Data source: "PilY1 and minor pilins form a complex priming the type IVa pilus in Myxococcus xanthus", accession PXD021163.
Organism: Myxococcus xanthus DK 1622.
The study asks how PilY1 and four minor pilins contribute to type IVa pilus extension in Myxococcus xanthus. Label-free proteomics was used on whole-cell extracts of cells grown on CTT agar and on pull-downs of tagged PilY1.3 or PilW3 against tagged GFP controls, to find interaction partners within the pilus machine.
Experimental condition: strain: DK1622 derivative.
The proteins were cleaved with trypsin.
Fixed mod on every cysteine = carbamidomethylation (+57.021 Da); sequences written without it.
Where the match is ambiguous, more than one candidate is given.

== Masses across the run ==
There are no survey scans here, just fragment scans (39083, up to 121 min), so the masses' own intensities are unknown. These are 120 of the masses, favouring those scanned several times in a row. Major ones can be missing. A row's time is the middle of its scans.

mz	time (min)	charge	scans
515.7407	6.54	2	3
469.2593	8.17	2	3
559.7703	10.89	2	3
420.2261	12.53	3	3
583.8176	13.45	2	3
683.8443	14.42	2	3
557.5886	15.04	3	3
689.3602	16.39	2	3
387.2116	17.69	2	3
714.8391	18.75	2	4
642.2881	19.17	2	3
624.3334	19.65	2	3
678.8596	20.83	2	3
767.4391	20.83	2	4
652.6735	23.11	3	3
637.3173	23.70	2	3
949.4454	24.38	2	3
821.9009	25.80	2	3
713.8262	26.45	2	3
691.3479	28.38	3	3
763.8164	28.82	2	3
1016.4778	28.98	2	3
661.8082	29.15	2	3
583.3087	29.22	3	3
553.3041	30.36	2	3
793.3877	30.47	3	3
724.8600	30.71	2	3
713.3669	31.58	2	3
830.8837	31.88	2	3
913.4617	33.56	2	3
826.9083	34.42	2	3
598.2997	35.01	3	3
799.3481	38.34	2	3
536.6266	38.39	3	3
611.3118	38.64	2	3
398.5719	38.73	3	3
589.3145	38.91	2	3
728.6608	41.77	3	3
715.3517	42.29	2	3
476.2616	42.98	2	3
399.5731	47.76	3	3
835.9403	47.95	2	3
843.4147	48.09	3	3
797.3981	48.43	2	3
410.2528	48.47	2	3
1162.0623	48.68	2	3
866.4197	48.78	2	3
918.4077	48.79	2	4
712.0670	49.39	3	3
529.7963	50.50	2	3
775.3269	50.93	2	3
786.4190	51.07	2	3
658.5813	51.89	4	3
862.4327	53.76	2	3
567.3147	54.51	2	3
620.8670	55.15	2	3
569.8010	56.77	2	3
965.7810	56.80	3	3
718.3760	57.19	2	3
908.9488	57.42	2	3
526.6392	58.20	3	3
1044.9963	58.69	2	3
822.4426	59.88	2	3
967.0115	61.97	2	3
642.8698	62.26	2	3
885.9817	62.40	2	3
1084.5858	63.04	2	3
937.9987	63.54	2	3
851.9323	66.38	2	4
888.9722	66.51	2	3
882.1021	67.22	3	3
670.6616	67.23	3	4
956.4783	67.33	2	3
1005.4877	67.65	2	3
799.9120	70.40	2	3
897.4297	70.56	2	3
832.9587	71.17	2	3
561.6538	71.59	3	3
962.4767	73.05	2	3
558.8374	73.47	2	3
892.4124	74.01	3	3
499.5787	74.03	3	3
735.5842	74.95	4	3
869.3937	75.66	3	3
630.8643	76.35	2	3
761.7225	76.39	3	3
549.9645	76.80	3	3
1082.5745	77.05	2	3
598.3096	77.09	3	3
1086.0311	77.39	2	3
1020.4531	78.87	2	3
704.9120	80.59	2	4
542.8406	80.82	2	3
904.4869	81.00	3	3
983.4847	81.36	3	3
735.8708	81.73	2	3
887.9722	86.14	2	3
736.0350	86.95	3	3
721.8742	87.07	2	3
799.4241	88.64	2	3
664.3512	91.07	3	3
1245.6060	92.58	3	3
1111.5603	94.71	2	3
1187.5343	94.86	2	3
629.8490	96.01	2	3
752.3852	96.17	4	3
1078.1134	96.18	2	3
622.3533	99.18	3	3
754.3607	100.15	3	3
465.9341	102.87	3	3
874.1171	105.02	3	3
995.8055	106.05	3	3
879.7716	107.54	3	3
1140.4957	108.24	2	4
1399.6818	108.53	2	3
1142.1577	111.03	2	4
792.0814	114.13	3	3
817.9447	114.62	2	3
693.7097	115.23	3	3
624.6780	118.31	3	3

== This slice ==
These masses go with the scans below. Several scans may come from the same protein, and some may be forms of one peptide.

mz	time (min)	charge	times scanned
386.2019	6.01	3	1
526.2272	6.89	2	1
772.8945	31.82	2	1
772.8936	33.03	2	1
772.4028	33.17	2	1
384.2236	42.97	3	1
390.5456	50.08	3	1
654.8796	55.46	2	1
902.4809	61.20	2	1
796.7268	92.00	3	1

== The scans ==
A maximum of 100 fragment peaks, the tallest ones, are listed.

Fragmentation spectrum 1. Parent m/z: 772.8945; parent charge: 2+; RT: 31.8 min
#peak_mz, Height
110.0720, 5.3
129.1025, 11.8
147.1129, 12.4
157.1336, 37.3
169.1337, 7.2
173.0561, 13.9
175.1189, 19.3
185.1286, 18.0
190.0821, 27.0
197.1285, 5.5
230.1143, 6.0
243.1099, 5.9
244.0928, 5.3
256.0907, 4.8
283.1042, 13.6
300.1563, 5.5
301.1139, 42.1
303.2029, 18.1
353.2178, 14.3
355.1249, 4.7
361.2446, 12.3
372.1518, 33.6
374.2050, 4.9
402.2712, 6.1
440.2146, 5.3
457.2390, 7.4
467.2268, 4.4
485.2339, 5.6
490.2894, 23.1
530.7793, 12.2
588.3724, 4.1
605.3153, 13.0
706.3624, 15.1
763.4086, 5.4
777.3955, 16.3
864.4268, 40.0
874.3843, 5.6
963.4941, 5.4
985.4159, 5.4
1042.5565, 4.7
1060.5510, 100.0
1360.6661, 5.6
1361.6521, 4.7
Assignments: 147.1129 y1; 361.2446 y3; 490.2894 y4; 605.3153 y5; 706.3624 y6; 777.3955 y7; 864.4268 y8; 963.4941 y9; 1060.5510 y10; 530.7793 y10++; 1360.6661 y13; 185.1286 b2; 300.1563 b3; 485.2339 b5; 129.1025 y1-H2O; 1042.5565 y10-H2O; 467.2268 b5-H2O; 157.1336 a2; 457.2390 a5; 169.1337 int PV-CO; 173.0561 int DG; 197.1285 int PV; 301.1139 int DGQ
ID: AIDGQPVSATN[Deamidated]ETLK
Probability correct: 0.99
From: Uncharacterized protein (MXAN_4524, Q1D3T1)

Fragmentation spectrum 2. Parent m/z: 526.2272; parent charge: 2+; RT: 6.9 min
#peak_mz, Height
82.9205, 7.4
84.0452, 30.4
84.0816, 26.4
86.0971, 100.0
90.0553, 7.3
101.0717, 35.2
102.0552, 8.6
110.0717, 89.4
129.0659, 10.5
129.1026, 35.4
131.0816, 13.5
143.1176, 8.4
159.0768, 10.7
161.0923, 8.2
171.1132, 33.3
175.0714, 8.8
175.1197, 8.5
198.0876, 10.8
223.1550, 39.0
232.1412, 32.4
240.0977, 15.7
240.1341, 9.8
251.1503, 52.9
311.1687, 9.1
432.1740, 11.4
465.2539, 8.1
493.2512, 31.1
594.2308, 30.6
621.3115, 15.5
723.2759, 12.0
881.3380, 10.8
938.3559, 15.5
Assignments: 175.1197 y1; 232.1412 y2; 594.2308 y5; 723.2759 y6; 881.3380 y8; 938.3559 y9; 171.1132 b2; 432.1740 y8-H2O++; 240.1341 b3-H2O; 311.1687 b4-H2O; 143.1176 a2; 84.0452 imm(E-H2O); 86.0971 imm(L/I); 102.0552 imm(E)
ID: LGSAESCDGR
Probability correct: 0.99
From: Lipoprotein (MXAN_4743, Q1D368)

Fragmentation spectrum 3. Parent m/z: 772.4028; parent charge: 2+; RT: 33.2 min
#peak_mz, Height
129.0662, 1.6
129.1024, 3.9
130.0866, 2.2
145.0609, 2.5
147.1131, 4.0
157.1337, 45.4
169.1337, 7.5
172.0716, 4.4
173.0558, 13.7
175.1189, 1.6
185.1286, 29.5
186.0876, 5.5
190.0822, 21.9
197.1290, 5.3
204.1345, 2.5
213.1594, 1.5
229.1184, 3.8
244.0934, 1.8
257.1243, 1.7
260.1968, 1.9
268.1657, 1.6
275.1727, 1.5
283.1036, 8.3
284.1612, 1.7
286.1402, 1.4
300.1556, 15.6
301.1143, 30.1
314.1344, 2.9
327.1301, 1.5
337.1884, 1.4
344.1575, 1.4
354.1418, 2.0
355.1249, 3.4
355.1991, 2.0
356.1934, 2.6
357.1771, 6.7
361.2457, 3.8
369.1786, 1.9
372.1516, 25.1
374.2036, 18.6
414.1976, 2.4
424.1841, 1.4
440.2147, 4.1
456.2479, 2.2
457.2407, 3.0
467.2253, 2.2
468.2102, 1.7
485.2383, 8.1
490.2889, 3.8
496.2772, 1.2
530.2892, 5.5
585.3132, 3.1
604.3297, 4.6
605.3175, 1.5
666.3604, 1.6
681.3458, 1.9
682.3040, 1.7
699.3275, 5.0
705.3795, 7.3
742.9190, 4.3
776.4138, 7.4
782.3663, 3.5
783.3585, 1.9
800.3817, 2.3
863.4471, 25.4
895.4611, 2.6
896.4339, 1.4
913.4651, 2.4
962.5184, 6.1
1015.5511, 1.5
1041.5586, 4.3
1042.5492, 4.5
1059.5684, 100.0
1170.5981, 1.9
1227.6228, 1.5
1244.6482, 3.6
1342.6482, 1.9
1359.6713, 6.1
Relative to scan 1, this peptide measures about 0.98 Da lighter. Shared peaks include scan 1's b2, b3, b5, y1, y3 and y4. Moved by the same mass: scan 1's y5 to 604.3297, y6 to 705.3795, y7 to 776.4138, y8 to 863.4471, y9 to 962.5184.
Assignments: 147.1131 y1; 260.1968 y2; 361.2457 y3; 490.2889 y4; 604.3297 y5; 705.3795 y6; 776.4138 y7; 863.4471 y8; 962.5184 y9; 1059.5684 y10; 530.2892 y10++; 1244.6482 y12; 1359.6713 y13; 185.1286 b2; 300.1556 b3; 357.1771 b4; 485.2383 b5; 129.1024 y1-H2O; 130.0866 y1-NH3; 1041.5586 y10-H2O; 1042.5492 y10-NH3; 1170.5981 y11-NH3; 585.3132 y11-H2O++; 1227.6228 y12-NH3; 1342.6482 y13-NH3; 467.2253 b5-H2O; 468.2102 b5-NH3; 157.1337 a2; 457.2407 a5; 145.0609 int DG-CO; 169.1337 int PV-CO; 173.0558 int DG; 186.0876 int GQ; 197.1290 int PV; 229.1184 int ID; 244.0934 int NE; 284.1612 int PVS; 286.1402 int IDG; 301.1143 int DGQ; 355.1991 int PVSA; 414.1976 int IDGQ; 456.2479 int PVSAT
ID: AIDGQPVSATNETLK
Probability correct: 0.99
From: Uncharacterized protein (MXAN_4524, Q1D3T1)

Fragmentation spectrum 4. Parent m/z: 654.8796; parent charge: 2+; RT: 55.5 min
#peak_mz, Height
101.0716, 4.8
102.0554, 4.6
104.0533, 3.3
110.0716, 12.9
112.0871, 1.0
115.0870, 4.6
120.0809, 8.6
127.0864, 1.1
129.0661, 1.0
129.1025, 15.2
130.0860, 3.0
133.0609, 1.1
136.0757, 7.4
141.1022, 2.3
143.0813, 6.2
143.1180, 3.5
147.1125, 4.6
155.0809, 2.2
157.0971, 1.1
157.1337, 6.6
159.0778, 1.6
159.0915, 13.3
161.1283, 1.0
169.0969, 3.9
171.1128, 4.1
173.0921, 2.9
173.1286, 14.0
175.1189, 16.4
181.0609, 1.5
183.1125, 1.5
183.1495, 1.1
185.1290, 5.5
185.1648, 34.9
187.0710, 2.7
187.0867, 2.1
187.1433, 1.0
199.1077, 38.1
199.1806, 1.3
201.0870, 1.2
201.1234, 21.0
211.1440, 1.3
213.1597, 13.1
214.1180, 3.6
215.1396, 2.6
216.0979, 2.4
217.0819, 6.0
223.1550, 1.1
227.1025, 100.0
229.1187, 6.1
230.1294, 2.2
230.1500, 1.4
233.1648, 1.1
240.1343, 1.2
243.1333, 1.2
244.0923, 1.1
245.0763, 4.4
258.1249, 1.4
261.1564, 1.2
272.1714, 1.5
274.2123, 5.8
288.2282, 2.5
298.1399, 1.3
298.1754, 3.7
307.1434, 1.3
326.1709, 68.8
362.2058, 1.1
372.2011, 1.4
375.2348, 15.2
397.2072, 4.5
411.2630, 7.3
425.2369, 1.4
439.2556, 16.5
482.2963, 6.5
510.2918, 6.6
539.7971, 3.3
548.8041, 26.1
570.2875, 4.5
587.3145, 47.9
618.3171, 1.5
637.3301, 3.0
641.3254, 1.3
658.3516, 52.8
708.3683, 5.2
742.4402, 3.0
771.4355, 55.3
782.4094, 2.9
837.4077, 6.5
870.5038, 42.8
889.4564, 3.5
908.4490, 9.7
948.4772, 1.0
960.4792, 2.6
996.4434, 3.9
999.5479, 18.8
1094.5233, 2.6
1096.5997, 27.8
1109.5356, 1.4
Assignments: 175.1189 y1; 375.2348 y3; 587.3145 y5; 658.3516 y6; 771.4355 y7; 870.5038 y8; 999.5479 y9; 1096.5997 y10; 548.8041 y10++; 213.1597 b2; 439.2556 b4; 570.2875 y5-NH3; 641.3254 y6-NH3; 539.7971 y10-H2O++; 185.1648 a2; 411.2630 a4; 141.1022 int AP-CO; 157.1337 int IA-CO; 169.0969 int AP; 173.1286 int TV-CO; 183.1125 int TV-H2O; 185.1290 int IA; 199.1077 int PE-CO; 201.1234 int TV; 217.0819 int DT; 227.1025 int PE; 229.1187 int EV; 326.1709 int VPE; 397.2072 int IAPD; 425.2369 int VPEV; 510.2918 int PEVIA; 102.0554 imm(E); 112.0871 imm(R-NH3)
ID: IVPEVIAPDTVR
Probability correct: 0.99
From: Uncharacterized protein (MXAN_4524, Q1D3T1)

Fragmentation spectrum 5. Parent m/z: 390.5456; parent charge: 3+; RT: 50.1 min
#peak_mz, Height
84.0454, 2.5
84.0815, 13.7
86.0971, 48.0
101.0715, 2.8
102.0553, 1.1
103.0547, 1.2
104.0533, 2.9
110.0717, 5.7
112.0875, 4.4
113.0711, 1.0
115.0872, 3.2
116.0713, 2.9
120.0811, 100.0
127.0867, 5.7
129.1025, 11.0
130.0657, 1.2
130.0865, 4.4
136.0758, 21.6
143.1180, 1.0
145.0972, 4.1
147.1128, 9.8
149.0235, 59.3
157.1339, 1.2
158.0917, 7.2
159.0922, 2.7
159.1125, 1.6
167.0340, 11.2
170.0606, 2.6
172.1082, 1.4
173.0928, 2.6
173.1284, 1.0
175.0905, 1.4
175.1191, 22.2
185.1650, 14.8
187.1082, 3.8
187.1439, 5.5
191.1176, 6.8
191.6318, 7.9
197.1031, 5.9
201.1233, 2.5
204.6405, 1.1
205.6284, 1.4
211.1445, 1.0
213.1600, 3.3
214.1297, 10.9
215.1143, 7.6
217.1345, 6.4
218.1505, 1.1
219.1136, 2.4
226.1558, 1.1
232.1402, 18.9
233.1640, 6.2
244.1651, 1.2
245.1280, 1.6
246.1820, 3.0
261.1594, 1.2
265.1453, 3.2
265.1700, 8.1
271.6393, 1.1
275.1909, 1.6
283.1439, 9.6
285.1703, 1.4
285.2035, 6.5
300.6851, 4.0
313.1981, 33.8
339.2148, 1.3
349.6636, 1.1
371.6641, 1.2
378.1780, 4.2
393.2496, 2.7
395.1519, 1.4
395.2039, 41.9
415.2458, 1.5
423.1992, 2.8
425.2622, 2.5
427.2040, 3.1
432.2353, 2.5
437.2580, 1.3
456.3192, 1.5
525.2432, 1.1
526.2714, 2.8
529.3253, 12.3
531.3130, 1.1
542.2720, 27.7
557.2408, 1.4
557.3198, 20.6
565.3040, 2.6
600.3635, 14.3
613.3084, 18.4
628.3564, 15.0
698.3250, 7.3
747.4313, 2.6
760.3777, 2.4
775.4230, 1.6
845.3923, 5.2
Assignments: 175.1191 y1; 232.1402 y2; 395.2039 y3; 542.2720 y4; 271.6393 y4++; 613.3084 y5; 760.3777 y6; 214.1297 b2; 313.1981 b3; 205.6284 b4++; 557.3198 b5; 628.3564 b6; 775.4230 b7; 158.0917 y1-NH3; 215.1143 y2-NH3; 378.1780 y3-NH3; 525.2432 y4-NH3; 197.1031 b2-NH3; 285.2035 a3; 529.3253 a5; 600.3635 a6; 747.4313 a7; 191.1176 int FA-CO; 217.1345 int PF-CO; 219.1136 int FA; 245.1280 int PF; 112.0875 imm(R-NH3); 120.0811 imm(F); 136.0758 imm(Y)
ID: GRVPFAFYGR
Probability correct: 0.99
From: DUF4081 domain-containing protein (HNV28_21210, A0A7Y4IKG3)

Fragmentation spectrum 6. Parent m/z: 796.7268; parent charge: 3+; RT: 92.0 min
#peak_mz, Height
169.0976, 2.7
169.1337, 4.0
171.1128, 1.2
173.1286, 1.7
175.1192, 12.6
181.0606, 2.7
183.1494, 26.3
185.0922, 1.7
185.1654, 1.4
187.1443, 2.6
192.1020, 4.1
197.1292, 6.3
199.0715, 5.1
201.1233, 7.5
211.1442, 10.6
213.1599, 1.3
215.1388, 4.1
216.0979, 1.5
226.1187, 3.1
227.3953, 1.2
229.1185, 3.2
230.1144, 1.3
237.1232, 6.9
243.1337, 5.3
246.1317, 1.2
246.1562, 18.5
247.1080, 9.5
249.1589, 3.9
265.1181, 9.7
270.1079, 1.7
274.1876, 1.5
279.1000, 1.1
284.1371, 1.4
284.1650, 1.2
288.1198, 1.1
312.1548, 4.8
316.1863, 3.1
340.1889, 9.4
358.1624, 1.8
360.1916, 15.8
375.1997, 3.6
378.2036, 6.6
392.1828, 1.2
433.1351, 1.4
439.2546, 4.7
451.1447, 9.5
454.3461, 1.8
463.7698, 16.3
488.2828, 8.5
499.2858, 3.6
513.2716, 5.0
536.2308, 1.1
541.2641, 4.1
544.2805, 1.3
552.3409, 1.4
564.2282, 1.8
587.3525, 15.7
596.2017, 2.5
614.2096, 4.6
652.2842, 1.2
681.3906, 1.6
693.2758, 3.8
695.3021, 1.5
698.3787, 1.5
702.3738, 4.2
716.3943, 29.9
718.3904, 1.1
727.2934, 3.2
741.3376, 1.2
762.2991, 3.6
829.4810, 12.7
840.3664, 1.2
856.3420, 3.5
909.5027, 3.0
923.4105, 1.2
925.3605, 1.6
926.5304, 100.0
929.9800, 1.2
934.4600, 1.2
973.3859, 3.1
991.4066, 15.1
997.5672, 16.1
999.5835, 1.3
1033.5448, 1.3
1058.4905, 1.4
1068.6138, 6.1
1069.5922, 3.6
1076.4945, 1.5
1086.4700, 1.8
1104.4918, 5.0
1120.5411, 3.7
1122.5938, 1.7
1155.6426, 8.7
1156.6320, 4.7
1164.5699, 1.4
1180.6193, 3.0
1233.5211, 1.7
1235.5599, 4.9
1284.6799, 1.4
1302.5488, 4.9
Assignments: 175.1192 y1; 246.1562 y2; 375.1997 y3; 488.2828 y4; 587.3525 y5; 716.3943 y6; 829.4810 y7; 926.5304 y8; 463.7698 y8++; 997.5672 y9; 499.2858 y9++; 1068.6138 y10; 1155.6426 y11; 1284.6799 y12; 265.1181 b2; 378.2036 b3; 541.2641 b4; 991.4066 b8; 1104.4918 b9; 1233.5211 b10; 698.3787 y6-H2O; 909.5027 y8-NH3; 247.1080 b2-H2O; 360.1916 b3-H2O; 695.3021 b6-H2O; 973.3859 b8-H2O; 1086.4700 b9-H2O; 1302.5488 b11-H2O; 237.1232 a2; 513.2716 a4; 1076.4945 a9; 169.0976 int AP; 183.1494 int PI-CO; 185.1654 int VI-CO; 187.1443 int TI-CO; 197.1292 int TI-H2O; 201.1233 int DL-CO; 211.1442 int PI; 213.1599 int VI; 215.1388 int TI; 229.1185 int DL; 230.1144 int SAA; 243.1337 int LE; 270.1079 int ESA-H2O; 279.1000 int YN[Deamidated]; 288.1198 int ESA; 340.1889 int PIE; 358.1624 int DLE; 392.1828 int IYN[Deamidated]; 439.2546 int PIEV; 451.1447 int N[Deamidated]GYD; 552.3409 int PIEVI
ID: YTIYN[Deamidated]GYDLESAAPIEVIEAR
Probability correct: 0.90
From: Uncharacterized protein (MXAN_4524, Q1D3T1)

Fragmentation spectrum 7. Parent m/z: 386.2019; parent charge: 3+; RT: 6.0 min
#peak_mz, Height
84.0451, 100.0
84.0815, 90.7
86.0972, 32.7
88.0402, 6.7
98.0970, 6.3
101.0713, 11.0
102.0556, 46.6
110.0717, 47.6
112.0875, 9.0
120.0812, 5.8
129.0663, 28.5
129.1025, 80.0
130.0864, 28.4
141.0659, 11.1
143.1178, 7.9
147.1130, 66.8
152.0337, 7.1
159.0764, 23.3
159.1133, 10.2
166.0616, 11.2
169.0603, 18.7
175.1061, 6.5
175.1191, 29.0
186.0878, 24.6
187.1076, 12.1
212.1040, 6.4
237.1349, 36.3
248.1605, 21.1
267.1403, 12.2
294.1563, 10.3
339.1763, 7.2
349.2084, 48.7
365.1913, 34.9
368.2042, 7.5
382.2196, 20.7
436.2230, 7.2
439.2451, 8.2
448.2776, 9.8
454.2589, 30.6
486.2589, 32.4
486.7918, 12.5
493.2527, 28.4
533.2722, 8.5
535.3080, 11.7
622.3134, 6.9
Assignments: 147.1130 y1; 248.1605 y2; 349.2084 y3; 175.1061 y3++; 448.2776 y4; 535.3080 y5; 237.1349 b2; 294.1563 b3; 365.1913 b4; 493.2527 b5; 129.1025 y1-H2O; 130.0864 y1-NH3; 84.0451 imm(E-H2O); 84.0815 imm(K-NH3); 101.0713 imm(Q); 102.0556 imm(E); 110.0717 imm(H)
ID: VHGAQESVTTK
Probability correct: 0.99
From: Type III secretion apparatus protein, YscI/HrpB family (MXAN_2438, Q1D9L5)

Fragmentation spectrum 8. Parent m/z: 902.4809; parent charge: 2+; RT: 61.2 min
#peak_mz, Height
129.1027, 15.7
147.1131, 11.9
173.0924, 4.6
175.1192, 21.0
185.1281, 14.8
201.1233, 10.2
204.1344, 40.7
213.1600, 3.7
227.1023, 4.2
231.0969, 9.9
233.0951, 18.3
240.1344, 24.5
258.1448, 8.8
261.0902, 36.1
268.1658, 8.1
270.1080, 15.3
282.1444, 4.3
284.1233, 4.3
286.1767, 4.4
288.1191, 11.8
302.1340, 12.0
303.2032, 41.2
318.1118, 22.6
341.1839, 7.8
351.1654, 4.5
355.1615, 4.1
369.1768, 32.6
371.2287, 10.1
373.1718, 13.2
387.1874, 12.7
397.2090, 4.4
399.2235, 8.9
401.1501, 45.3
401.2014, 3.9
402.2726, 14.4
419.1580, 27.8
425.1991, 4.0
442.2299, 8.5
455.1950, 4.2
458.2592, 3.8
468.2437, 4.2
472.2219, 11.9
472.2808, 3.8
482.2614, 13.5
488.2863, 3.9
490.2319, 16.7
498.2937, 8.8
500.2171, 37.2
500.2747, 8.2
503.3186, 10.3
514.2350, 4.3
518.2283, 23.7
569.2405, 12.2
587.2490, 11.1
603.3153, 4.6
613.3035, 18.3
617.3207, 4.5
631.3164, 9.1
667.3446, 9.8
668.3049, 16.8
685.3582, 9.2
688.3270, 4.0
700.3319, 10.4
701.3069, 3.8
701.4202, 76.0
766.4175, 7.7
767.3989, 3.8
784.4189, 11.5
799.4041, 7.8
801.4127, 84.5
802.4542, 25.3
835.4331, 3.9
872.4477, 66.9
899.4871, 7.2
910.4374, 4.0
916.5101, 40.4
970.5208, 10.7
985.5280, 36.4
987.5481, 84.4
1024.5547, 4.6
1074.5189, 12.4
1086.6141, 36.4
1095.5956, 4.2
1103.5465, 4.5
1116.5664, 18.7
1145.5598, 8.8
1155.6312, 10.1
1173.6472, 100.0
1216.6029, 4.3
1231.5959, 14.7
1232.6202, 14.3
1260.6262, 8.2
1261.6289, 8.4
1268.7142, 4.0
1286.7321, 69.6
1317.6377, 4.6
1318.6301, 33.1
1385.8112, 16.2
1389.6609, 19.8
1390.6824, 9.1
Assignments: 147.1131 y1; 204.1344 y2; 303.2032 y3; 402.2726 y4; 503.3186 y5; 701.4202 y7; 916.5101 y9; 987.5481 y10; 1086.6141 y11; 1173.6472 y12; 1286.7321 y13; 1385.8112 y14; 261.0902 b2; 318.1118 b3; 419.1580 b4; 518.2283 b5; 631.3164 b6; 1103.5465 b11; 129.1027 y1-H2O; 286.1767 y3-NH3; 899.4871 y9-NH3; 970.5208 y10-NH3; 1155.6312 y12-H2O; 1268.7142 y13-H2O; 401.1501 b4-H2O; 500.2171 b5-H2O; 613.3035 b6-H2O; 700.3319 b7-H2O; 799.4041 b8-H2O; 233.0951 a2; 490.2319 a5; 603.3153 a6; 201.1233 int TV; 213.1600 int VL; 240.1344 int GTV-H2O; 258.1448 int GTV; 270.1080 int EGT-H2O; 288.1191 int EGT; 371.2287 int GTVL; 387.1874 int EGTV; 399.2235 int PTTV; 401.2014 int TPTT; 498.2937 int PTTVV
ID: MEGTVLSVANTPTTVVGK
Probability correct: 0.99
From: Lipoprotein (MXAN_4743, Q1D368)

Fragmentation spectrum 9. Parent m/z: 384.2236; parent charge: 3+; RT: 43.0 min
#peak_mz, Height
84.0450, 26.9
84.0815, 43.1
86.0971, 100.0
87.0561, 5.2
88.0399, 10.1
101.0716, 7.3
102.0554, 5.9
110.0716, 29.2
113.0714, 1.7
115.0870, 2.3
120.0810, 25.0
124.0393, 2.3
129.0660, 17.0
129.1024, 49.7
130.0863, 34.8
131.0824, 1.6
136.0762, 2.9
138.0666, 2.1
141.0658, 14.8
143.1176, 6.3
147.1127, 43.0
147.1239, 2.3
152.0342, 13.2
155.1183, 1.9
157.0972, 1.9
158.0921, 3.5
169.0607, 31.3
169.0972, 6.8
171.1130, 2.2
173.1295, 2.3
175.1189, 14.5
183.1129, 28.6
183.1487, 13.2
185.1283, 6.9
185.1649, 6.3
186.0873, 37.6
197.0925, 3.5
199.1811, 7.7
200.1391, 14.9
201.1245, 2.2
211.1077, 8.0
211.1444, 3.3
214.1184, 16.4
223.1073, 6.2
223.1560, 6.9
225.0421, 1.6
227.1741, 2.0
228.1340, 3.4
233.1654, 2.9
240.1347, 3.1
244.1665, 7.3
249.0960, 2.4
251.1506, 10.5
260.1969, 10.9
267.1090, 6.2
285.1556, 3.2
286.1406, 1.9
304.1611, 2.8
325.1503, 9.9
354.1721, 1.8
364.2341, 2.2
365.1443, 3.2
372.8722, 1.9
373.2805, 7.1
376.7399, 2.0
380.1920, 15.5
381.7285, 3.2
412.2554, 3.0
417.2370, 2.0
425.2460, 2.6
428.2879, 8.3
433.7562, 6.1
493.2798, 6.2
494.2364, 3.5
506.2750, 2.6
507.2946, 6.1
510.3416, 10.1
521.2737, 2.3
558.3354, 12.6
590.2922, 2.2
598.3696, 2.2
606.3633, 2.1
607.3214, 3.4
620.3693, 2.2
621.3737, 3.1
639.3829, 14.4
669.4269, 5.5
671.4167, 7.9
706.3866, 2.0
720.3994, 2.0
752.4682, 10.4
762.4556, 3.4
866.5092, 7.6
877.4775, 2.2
Assignments: 147.1127 y1; 260.1969 y2; 373.2805 y3; 510.3416 y4; 639.3829 y5; 752.4682 y6; 376.7399 y6++; 866.5092 y7; 433.7562 y7++; 186.0873 b2; 285.1556 b3; 129.1024 y1-H2O; 130.0863 y1-NH3; 621.3737 y5-H2O; 425.2460 y7-NH3++; 169.0607 b2-NH3; 158.0921 a2; 364.2341 int HII; 380.1920 int LEH; 493.2798 int LEHI; 494.2364 int NLEH; 84.0450 imm(E-H2O); 84.0815 imm(K-NH3); 86.0971 imm(L/I); 87.0561 imm(N); 101.0716 imm(Q); 102.0554 imm(E); 110.0716 imm(H)
ID: GQVNLEHIIK
Probability correct: 0.99
From: Type III secretion apparatus protein, YscI/HrpB family (MXAN_2438, Q1D9L5)

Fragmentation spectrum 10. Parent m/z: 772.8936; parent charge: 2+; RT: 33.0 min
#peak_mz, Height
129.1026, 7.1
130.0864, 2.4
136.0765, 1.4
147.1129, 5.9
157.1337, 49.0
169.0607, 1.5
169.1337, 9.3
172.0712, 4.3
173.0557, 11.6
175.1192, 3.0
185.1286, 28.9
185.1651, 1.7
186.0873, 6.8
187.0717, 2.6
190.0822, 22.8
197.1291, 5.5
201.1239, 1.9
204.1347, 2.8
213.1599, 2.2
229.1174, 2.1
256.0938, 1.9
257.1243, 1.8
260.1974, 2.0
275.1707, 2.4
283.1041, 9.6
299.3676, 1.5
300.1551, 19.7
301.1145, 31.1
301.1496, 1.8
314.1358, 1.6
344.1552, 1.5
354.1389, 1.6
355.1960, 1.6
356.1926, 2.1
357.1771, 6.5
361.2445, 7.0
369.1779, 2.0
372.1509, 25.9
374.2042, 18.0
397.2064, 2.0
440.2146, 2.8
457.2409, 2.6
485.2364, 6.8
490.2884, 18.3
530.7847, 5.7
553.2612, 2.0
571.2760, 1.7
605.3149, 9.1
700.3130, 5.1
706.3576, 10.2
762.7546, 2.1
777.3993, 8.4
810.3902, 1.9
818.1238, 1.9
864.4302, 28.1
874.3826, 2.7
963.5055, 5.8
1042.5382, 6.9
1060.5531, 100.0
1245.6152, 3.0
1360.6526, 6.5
The same precursor as scan 1. The peaks in common include that scan's y5, y6, y7, y8, y9, y10, y10++ and y13.
Assignments: 147.1129 y1; 260.1974 y2; 361.2445 y3; 490.2884 y4; 605.3149 y5; 706.3576 y6; 777.3993 y7; 864.4302 y8; 963.5055 y9; 1060.5531 y10; 530.7847 y10++; 1360.6526 y13; 185.1286 b2; 300.1551 b3; 357.1771 b4; 485.2364 b5; 129.1026 y1-H2O; 130.0864 y1-NH3; 1042.5382 y10-H2O; 157.1337 a2; 457.2409 a5; 169.1337 int PV-CO; 173.0557 int DG; 186.0873 int GQ; 197.1291 int PV; 201.1239 int ID-CO; 229.1174 int ID; 301.1145 int DGQ; 355.1960 int PVSA; 571.2760 int PVSATN[Deamidated]
ID: AIDGQPVSATN[Deamidated]ETLK
Probability correct: 0.99
From: Uncharacterized protein (MXAN_4524, Q1D3T1)

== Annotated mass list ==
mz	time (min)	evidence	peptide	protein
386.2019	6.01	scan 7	VHGAQESVTTK	Type III secretion apparatus protein, YscI/HrpB family (Q1D9L5)
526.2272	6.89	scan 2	LGSAESCDGR	Lipoprotein (Q1D368)
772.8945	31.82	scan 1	AIDGQPVSATN[Deamidated]ETLK	Uncharacterized protein (Q1D3T1)
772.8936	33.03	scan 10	AIDGQPVSATN[Deamidated]ETLK	Uncharacterized protein (Q1D3T1)
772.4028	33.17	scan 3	AIDGQPVSATNETLK	Uncharacterized protein (Q1D3T1)
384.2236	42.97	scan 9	GQVNLEHIIK	Type III secretion apparatus protein, YscI/HrpB family (Q1D9L5)
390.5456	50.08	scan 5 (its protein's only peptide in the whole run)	GRVPFAFYGR	DUF4081 domain-containing protein (A0A7Y4IKG3) (rests on one peptide)
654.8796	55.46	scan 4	IVPEVIAPDTVR	Uncharacterized protein (Q1D3T1)
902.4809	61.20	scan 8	MEGTVLSVANTPTTVVGK	Lipoprotein (Q1D368)
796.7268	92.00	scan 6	YTIYN[Deamidated]GYDLESAAPIEVIEAR	Uncharacterized protein (Q1D3T1)

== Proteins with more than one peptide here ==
- Scans 1, 3, 4, 6 and 10: 3 peptides of Uncharacterized protein (MXAN_4524, Q1D3T1). These scans cover residues 46-60 and 65-97 of its 172 residues.
- Scans 2 and 8: 2 peptides of Lipoprotein (MXAN_4743, Q1D368). These scans cover residues 92-119 of its 192 residues.
- Scans 7 and 9: 2 peptides of Type III secretion apparatus protein, YscI/HrpB family (MXAN_2438, Q1D9L5). These scans cover residues 39-49 and 80-89 of its 138 residues.